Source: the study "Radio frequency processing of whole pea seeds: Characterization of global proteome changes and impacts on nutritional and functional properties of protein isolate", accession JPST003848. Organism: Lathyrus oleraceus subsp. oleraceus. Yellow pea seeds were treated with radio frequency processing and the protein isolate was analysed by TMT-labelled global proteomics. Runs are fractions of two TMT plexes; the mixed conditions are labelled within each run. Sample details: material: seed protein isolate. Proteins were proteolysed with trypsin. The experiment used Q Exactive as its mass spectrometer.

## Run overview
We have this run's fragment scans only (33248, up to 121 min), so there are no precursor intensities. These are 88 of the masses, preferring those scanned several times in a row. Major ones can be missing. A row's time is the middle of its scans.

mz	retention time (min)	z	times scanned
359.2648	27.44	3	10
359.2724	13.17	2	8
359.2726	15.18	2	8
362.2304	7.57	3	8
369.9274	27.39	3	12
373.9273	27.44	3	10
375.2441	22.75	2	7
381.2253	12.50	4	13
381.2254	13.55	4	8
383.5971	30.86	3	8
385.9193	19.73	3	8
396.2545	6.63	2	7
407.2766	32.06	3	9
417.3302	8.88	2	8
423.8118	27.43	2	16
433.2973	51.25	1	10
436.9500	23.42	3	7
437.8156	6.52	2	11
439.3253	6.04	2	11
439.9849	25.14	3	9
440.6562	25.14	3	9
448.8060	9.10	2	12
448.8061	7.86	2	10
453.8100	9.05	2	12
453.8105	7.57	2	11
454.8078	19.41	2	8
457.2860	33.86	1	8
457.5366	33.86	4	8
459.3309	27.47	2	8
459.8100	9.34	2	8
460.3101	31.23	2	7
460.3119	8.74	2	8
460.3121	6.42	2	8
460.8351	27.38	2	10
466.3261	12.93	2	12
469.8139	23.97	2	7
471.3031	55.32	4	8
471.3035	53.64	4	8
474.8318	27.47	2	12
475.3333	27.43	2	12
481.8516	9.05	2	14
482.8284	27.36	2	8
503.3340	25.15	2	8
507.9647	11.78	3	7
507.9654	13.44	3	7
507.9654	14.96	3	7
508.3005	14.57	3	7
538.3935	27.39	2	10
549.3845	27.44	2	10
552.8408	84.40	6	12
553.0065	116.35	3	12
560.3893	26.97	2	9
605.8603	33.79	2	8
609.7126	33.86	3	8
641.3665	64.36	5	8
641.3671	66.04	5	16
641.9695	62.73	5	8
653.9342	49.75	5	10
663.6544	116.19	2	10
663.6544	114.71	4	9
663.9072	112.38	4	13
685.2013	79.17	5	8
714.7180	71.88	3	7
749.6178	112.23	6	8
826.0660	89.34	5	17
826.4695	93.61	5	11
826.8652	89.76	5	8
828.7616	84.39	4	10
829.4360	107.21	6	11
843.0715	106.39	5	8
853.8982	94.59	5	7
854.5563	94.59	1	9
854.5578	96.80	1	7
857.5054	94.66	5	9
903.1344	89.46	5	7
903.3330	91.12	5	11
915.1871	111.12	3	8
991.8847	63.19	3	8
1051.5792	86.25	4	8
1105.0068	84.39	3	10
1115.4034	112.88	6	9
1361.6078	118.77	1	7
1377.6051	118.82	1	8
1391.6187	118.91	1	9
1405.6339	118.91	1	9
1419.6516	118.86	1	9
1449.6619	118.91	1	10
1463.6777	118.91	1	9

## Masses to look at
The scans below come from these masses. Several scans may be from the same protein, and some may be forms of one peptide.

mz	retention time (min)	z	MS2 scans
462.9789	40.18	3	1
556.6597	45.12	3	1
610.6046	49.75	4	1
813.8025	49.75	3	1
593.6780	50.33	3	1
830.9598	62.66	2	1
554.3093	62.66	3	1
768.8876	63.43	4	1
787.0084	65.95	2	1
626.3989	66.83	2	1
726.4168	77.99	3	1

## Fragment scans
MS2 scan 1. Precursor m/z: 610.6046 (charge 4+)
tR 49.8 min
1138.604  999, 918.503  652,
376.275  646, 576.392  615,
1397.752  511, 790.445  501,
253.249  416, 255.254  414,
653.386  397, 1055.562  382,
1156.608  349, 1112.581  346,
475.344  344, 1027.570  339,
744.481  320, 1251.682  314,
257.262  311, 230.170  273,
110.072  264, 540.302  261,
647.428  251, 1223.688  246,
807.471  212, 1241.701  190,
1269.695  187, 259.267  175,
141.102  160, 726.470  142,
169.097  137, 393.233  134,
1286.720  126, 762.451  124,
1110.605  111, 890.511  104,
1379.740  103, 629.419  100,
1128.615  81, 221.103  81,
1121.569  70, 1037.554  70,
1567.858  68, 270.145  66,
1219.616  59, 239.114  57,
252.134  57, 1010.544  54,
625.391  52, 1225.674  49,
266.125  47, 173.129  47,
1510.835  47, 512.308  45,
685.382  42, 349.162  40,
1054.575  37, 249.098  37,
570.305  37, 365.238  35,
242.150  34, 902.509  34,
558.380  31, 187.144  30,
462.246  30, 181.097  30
Leading candidate: [+229.1629]-YFLHQHTIQLGQPATVK[+229.1629] - near certain
Source protein: Proteasome subunit beta (KIW84_050865, A0A9D4WIJ8)
Labelled peaks: 110.07: imm. H; 141.10: int. PA-CO; 169.10: int. PA; 221.10: int. HT-H2O; 230.17: tag ion; 239.11: int. HT; 242.15: int. IQ; 252.13: int. PAT-H2O; 266.13: int. HQ; 270.15: int. PAT; 365.24: a1; 376.28: y1; 393.23: b1; 475.34: y2; 512.31: a2; 540.30: b2; 558.38: y3-H2O; 576.39: y3; 625.39: a3; 629.42: y4-H2O; 647.43: y4; 653.39: b3; 726.47: y5-H2O; 744.48: y5; 762.45: a4; 790.45: b4; 890.51: a5; 918.50: b5; 1027.57: a6; 1037.55: b6-H2O; 1055.56: b6; 1128.62: a7; 1138.60: b7-H2O; 1156.61: b7; 1241.70: a8; 1251.68: b8-H2O; 1269.70: b8; 1379.74: b9-H2O; 1397.75: b9; 1510.84: b10; 1567.86: b11

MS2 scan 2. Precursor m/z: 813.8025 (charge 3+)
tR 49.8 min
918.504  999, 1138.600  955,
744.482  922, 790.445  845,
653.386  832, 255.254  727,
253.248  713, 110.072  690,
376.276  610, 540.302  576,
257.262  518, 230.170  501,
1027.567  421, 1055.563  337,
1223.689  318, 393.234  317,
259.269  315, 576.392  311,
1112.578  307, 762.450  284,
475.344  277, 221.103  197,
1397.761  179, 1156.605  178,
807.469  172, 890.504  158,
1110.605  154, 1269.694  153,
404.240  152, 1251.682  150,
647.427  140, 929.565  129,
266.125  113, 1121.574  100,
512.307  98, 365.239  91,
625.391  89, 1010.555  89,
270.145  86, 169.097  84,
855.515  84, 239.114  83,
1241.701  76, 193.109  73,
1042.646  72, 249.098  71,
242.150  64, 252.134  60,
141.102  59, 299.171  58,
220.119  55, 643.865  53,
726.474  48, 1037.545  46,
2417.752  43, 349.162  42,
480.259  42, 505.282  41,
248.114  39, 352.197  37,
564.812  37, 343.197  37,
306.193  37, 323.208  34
The same neutral mass as scan 1, at another charge and at about the same time. Recurring here: scan 1's b7, b8, b9, y1, y2, y3, y4 and y5.
Leading candidate: [+229.1629]-YFLHQHTIQLGQPATVK[+229.1629] - near certain
Source protein: Proteasome subunit beta (KIW84_050865, A0A9D4WIJ8)
Labelled peaks: 110.07: imm. H; 141.10: int. PA-CO; 169.10: int. PA; 221.10: int. HT-H2O; 230.17: tag ion; 239.11: int. HT; 242.15: int. IQ; 252.13: int. PAT-H2O; 266.13: int. HQ; 270.15: int. PAT; 299.17: int. QLG; 343.20: int. TIQ; 352.20: int. HTI; 365.24: a1; 376.28: y1; 393.23: b1; 475.34: y2; 480.26: int. QHTI; 512.31: a2; 540.30: b2; 576.39: y3; 625.39: a3; 647.43: y4; 653.39: b3; 726.47: y5-H2O; 744.48: y5; 762.45: a4; 790.45: b4; 855.52: y6-NH3; 890.50: a5; 918.50: b5; 929.57: y7; 1027.57: a6; 1037.55: b6-H2O; 1042.65: y8; 1055.56: b6; 1138.60: b7-H2O; 1156.61: b7; 1241.70: a8; 1251.68: b8-H2O; 1269.69: b8; 1397.76: b9

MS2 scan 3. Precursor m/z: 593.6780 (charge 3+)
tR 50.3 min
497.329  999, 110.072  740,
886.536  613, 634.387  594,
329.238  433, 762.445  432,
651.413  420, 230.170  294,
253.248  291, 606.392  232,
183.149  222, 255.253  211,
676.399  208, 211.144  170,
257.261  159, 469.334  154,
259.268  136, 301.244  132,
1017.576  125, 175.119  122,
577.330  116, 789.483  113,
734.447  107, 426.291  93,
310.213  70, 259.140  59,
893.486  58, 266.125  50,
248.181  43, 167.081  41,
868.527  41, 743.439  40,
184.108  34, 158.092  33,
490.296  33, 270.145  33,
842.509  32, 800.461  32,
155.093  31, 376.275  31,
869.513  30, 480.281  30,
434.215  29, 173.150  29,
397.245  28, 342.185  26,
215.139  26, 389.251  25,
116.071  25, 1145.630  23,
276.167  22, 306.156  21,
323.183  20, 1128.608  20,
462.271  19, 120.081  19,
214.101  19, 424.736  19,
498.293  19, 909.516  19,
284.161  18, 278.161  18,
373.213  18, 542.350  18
Leading candidate: [+229.1629]-VPAHQMPIVSTLTR - near certain
Source protein: Protein transport protein Sec31B (KIW84_075147, A0A9D4ZXQ5)
Labelled peaks: 110.07: imm. H; 158.09: y1-NH3; 175.12: y1; 183.15: int. PI-CO; 211.14: int. PI; 215.14: int. TL; 230.17: tag ion; 259.14: y2-NH3; 266.13: int. HQ; 276.17: y2; 301.24: a1; 306.16: int. PAH; 310.21: int. PIV; 329.24: b1; 342.19: int. MPI; 373.21: b5-NH3++; 389.25: y3; 397.25: int. PIVS; 426.29: b2; 434.22: int. PAHQ; 469.33: a3; 490.30: y4; 497.33: b3; 498.29: int. PIVST; 577.33: y5; 606.39: a4; 634.39: b4; 676.40: y6; 734.45: a5; 762.45: b5; 789.48: y7; 868.53: y8-H2O; 869.51: y8-NH3; 886.54: y8; 893.49: b6; 1017.58: y9; 1128.61: y10-NH3; 1145.63: y10

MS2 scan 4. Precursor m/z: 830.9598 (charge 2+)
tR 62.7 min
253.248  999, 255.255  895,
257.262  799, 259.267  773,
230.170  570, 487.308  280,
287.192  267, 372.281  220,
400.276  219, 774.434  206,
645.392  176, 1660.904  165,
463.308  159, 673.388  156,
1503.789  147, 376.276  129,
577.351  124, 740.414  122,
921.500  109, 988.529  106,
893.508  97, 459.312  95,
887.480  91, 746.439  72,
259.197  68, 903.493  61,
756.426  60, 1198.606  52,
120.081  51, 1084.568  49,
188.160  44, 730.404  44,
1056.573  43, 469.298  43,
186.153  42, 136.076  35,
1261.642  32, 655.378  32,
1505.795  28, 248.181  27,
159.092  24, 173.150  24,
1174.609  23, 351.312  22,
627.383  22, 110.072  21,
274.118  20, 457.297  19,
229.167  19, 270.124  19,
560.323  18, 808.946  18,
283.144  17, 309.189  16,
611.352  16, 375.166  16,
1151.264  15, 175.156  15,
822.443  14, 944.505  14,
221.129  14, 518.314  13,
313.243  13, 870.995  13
Leading candidate: [+229.1629]-GLSWTFYNSK[+229.1629] - near certain
Source protein: Peroxidase (KIW84_065152, A0A9D4WDI6)
Labelled peaks: 120.08: imm. F; 136.08: imm. Y; 159.09: imm. W; 230.17: tag ion; 259.20: a1; 287.19: b1; 372.28: a2; 375.17: int. SWT; 376.28: y1; 400.28: b2; 459.31: a3; 463.31: y2; 469.30: b3-H2O; 487.31: b3; 560.32: y3-NH3; 577.35: y3; 645.39: a4; 655.38: b4-H2O; 673.39: b4; 740.41: y4; 746.44: a5; 756.43: b5-H2O; 774.43: b5; 822.44: precursor-NH3++; 887.48: y5; 893.51: a6; 903.49: b6-H2O; 921.50: b6; 988.53: y6; 1056.57: a7; 1084.57: b7; 1174.61: y7; 1198.61: b8; 1261.64: y8; 1660.90: precursor

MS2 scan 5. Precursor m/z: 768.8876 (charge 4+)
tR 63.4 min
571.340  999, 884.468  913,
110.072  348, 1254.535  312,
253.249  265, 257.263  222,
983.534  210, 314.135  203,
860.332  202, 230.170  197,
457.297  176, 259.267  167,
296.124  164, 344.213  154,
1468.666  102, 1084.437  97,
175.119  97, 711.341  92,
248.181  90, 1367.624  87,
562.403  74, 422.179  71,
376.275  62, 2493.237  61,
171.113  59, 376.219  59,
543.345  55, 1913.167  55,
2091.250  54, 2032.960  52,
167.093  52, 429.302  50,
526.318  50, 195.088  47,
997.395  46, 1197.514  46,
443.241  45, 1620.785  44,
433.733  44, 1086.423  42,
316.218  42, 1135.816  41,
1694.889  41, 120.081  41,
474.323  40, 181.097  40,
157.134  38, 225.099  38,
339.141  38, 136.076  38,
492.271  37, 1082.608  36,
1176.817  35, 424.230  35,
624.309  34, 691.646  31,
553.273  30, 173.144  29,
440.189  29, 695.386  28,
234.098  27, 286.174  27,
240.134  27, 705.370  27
Leading candidate: [+229.1629]-NLNPTDVVALSGGHTIGISHC[+45.9877]SSFTNR - very likely
Source protein: Peroxidase (KIW84_065152, A0A9D4WDI6)
Labelled peaks: 110.07: imm. H; 120.08: imm. F; 167.09: int. GH-CO; 171.11: int. VA; 175.12: y1; 195.09: int. GH; 225.10: int. SH; 230.17: tag ion; 296.12: int. PTD-H2O; 314.14: int. PTD; 316.22: a1; 339.14: int. SGGH; 344.21: b1; 429.30: a2; 457.30: b2; 543.35: a3; 571.34: b3; 624.31: y5; 711.34: y6; 860.33: y7; 884.47: b6; 983.53: b7; 997.40: y8; 1082.61: b8; 1084.44: y9; 1197.51: y10; 1254.54: y11; 1367.62: y12; 1468.67: y13

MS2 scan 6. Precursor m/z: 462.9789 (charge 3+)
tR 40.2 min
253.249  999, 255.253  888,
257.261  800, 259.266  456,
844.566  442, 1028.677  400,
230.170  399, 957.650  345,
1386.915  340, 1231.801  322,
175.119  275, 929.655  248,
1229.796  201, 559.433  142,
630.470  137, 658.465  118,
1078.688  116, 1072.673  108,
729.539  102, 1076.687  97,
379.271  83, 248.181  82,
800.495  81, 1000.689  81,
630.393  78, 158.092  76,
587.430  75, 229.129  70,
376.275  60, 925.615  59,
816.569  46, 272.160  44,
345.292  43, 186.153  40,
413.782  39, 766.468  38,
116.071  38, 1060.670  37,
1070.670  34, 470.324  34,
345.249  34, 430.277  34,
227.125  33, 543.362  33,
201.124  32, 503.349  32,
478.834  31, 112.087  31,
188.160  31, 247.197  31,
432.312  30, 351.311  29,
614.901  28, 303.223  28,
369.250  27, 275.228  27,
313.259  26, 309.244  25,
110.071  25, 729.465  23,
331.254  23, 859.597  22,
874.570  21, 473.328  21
Leading candidate: [+229.1629]-K[+229.1629]AVSLAIAR - near certain
Source protein: Proteasome subunit beta (KIW84_050865, A0A9D4WIJ8)
Labelled peaks: 112.09: imm. R-NH3; 158.09: y1-NH3; 175.12: y1; 229.13: y2-NH3; 230.17: tag ion; 272.16: int. SLA; 369.25: int. LAIA; 379.27: b3++; 413.78: b4-H2O++; 430.28: y4; 470.32: b5-H2O++; 543.36: y5; 559.43: a1; 587.43: b1; 630.39: y6; 630.47: a2; 658.47: b2; 729.47: y7; 729.54: a3; 800.50: y8; 816.57: a4; 844.57: b4; 929.66: a5; 957.65: b5; 1386.92: precursor

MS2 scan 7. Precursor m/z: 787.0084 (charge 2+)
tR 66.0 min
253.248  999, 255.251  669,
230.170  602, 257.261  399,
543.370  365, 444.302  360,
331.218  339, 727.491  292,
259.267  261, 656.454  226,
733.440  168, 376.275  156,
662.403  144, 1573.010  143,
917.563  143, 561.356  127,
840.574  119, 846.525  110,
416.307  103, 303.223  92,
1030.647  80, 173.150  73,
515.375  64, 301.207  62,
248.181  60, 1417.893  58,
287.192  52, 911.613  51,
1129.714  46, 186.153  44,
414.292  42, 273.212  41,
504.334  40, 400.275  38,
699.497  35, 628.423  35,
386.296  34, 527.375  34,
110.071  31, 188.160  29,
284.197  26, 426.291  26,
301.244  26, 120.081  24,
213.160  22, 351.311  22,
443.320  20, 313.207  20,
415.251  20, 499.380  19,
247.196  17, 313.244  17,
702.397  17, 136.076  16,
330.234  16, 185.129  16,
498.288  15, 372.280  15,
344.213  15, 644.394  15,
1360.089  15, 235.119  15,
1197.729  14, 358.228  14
Leading candidate: [+229.1629]-TIVLALATGQK[+229.1629] - near certain
Source protein: Protein transport protein Sec31B (KIW84_075147, A0A9D4ZXQ5)
Labelled peaks: 185.13: int. LA; 213.16: int. IV; 230.17: tag ion; 284.20: int. VLA; 303.22: a1; 331.22: b1; 376.28: y1; 415.25: y6-NH3++; 416.31: a2; 426.29: b2-H2O; 444.30: b2; 504.33: y2; 515.38: a3; 543.37: b3; 561.36: y3; 644.39: y4-H2O; 656.45: b4; 662.40: y4; 699.50: a5; 727.49: b5; 733.44: y5; 840.57: b6; 846.53: y6; 911.61: b7; 917.56: y7; 1030.65: y8; 1129.71: y9; 1197.73: b10; 1573.01: precursor

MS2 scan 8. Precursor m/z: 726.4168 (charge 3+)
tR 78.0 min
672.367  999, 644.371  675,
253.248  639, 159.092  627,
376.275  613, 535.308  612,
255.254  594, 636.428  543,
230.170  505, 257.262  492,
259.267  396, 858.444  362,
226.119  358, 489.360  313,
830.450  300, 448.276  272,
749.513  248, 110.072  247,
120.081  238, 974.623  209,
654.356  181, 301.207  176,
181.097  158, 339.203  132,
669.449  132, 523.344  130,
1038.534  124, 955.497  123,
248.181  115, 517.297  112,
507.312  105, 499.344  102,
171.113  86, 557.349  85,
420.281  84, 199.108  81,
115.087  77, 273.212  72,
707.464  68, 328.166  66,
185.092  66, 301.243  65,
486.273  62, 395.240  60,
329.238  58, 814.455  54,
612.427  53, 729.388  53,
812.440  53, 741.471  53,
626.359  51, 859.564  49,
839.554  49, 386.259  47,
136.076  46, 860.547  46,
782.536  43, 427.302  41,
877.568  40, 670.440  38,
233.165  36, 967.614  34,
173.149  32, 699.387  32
Leading candidate: [+229.1629]-AFSHWPTFPQIFIK[+229.1629] - near certain
Source protein: Monothiol glutaredoxin-S15 (KIW84_058279, A0A9D4X3F2)
Labelled peaks: 110.07: imm. H; 120.08: imm. F; 159.09: imm. W; 171.11: int. PT-CO; 181.10: int. PT-H2O; 199.11: int. PT; 226.12: int. PQ; 230.17: tag ion; 273.21: a1; 301.21: b1; 339.20: int. PQI; 376.28: y1; 420.28: a2; 448.28: b2; 486.27: int. FPQI; 489.36: y2; 507.31: a3; 517.30: b3-H2O; 535.31: b3; 636.43: y3; 644.37: a4; 654.36: b4-H2O; 672.37: b4; 749.51: y4; 830.45: a5; 858.44: b5; 860.55: y5-NH3; 877.57: y5; 955.50: b6; 974.62: y6; 1038.53: b7-H2O

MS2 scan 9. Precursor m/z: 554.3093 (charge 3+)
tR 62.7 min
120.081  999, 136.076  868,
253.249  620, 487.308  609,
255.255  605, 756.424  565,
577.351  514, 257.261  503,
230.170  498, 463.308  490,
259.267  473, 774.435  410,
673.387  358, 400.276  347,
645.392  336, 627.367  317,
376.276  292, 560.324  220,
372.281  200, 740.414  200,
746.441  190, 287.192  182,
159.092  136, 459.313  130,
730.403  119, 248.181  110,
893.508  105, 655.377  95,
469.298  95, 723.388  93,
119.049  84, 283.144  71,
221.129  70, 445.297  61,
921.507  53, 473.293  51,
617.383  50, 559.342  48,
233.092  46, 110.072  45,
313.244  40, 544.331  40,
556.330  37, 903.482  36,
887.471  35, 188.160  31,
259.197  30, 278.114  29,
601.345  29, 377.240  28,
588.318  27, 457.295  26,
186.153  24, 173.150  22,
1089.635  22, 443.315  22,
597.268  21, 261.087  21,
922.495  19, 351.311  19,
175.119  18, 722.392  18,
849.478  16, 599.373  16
Same neutral mass as scan 4, at another charge and at about the same time. Recurring here: scan 4's b3, b4, b5, b6, y1, y2, y3 and y4.
Leading candidate: [+229.1629]-GLSWTFYNSK[+229.1629] - near certain
Source protein: Peroxidase (KIW84_065152, A0A9D4WDI6)
Labelled peaks: 120.08: imm. F; 136.08: imm. Y; 159.09: imm. W; 230.17: tag ion; 259.20: a1; 278.11: int. YN; 287.19: b1; 372.28: a2; 376.28: y1; 400.28: b2; 445.30: y2-H2O; 459.31: a3; 463.31: y2; 469.30: b3-H2O; 487.31: b3; 559.34: y3-H2O; 560.32: y3-NH3; 577.35: y3; 645.39: a4; 655.38: b4-H2O; 673.39: b4; 723.39: y4-NH3; 740.41: y4; 746.44: a5; 756.42: b5-H2O; 774.44: b5; 893.51: a6; 921.51: b6

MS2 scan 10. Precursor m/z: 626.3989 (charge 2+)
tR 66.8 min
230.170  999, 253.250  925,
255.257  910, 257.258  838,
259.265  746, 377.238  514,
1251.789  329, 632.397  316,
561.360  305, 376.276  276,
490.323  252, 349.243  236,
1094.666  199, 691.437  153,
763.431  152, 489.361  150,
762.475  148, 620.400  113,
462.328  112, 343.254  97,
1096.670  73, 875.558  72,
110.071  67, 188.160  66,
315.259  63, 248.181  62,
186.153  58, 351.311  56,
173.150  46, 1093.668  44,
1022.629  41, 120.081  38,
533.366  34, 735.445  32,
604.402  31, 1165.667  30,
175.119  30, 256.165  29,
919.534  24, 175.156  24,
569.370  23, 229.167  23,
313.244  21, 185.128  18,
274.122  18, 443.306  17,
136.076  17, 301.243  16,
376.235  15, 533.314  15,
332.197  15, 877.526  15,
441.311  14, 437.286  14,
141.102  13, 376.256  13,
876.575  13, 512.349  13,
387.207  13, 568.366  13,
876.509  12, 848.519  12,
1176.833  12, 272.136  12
Leading candidate: [+229.1629]-FIAAMLK[+229.1629] - near certain
Source protein: Peroxidase (KIW84_065152, A0A9D4WDI6)
Labelled peaks: 120.08: imm. F; 230.17: tag ion; 256.17: int. IAA; 274.12: int. AAM; 349.24: a1; 376.28: y1; 377.24: b1; 387.21: int. IAAM; 462.33: a2; 489.36: y2; 490.32: b2; 533.37: a3; 561.36: b3; 604.40: a4; 620.40: y3; 632.40: b4; 691.44: y4; 735.45: a5; 762.48: y5; 763.43: b5; 875.56: y6; 1251.79: precursor

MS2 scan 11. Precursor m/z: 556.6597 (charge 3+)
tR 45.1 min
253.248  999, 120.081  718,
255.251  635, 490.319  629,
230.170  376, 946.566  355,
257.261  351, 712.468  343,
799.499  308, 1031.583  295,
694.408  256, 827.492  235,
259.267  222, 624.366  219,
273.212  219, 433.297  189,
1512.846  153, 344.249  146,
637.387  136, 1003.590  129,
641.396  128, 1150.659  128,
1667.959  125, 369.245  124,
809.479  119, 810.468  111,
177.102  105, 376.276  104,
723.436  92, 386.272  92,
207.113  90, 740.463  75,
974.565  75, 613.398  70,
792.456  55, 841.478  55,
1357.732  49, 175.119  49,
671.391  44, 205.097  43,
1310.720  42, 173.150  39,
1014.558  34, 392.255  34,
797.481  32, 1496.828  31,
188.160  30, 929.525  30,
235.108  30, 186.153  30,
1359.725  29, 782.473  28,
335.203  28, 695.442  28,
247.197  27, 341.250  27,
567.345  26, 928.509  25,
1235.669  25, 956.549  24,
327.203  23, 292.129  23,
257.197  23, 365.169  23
Leading candidate: [+229.1629]-RPTGVSFGFGGK[+229.1629] - near certain
Source protein: Protein transport protein Sec31B (KIW84_075147, A0A9D4ZXQ5)
Labelled peaks: 120.08: imm. F; 230.17: tag ion; 292.13: int. SFG; 376.28: y1; 386.27: b1; 433.30: y2; 490.32: y3; 567.35: b3-NH3; 613.40: a4; 624.37: b4-NH3; 637.39: y4; 641.40: b4; 694.41: y5; 712.47: a5; 723.44: b5-NH3; 740.46: b5; 799.50: a6; 809.48: b6-H2O; 810.47: b6-NH3; 827.49: b6; 841.48: y6; 928.51: y7; 946.57: a7; 956.55: b7-H2O; 974.57: b7; 1003.59: a8; 1014.56: b8-NH3; 1031.58: b8; 1235.67: b10; 1667.96: precursor

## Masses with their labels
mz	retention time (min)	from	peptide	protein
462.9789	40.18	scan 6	[+229.1629]-K[+229.1629]AVSLAIAR	Proteasome subunit beta (A0A9D4WIJ8)
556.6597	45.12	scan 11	[+229.1629]-RPTGVSFGFGGK[+229.1629]	Protein transport protein Sec31B (A0A9D4ZXQ5)
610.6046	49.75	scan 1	[+229.1629]-YFLHQHTIQLGQPATVK[+229.1629]	Proteasome subunit beta (A0A9D4WIJ8)
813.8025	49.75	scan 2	[+229.1629]-YFLHQHTIQLGQPATVK[+229.1629]	Proteasome subunit beta (A0A9D4WIJ8)
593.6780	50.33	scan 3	[+229.1629]-VPAHQMPIVSTLTR	Protein transport protein Sec31B (A0A9D4ZXQ5)
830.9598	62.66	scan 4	[+229.1629]-GLSWTFYNSK[+229.1629]	Peroxidase (A0A9D4WDI6)
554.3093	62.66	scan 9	[+229.1629]-GLSWTFYNSK[+229.1629]	Peroxidase (A0A9D4WDI6)
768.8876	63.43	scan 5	[+229.1629]-NLNPTDVVALSGGHTIGISHC[+45.9877]SSFTNR	Peroxidase (A0A9D4WDI6)
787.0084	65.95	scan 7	[+229.1629]-TIVLALATGQK[+229.1629]	Protein transport protein Sec31B (A0A9D4ZXQ5)
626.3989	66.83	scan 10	[+229.1629]-FIAAMLK[+229.1629]	Peroxidase (A0A9D4WDI6)
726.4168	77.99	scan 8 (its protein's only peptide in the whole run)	[+229.1629]-AFSHWPTFPQIFIK[+229.1629]	Monothiol glutaredoxin-S15 (A0A9D4X3F2) (rests on one peptide)

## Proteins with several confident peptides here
- Scans 1, 2 and 6: 2 peptides of Proteasome subunit beta (KIW84_050865, A0A9D4WIJ8). These scans cover residues 74-90 and 171-179 of its 232 residues.
- Scans 3, 7 and 11: 3 peptides of Protein transport protein Sec31B (KIW84_075147, A0A9D4ZXQ5). These scans cover residues 362-373, 714-724 and 1008-1021 of its 1120 residues.
- Scans 4, 5, 9 and 10: 3 peptides of Peroxidase (KIW84_065152, A0A9D4WDI6). These scans cover residues 35-44, 192-218 and 303-309 of its 352 residues.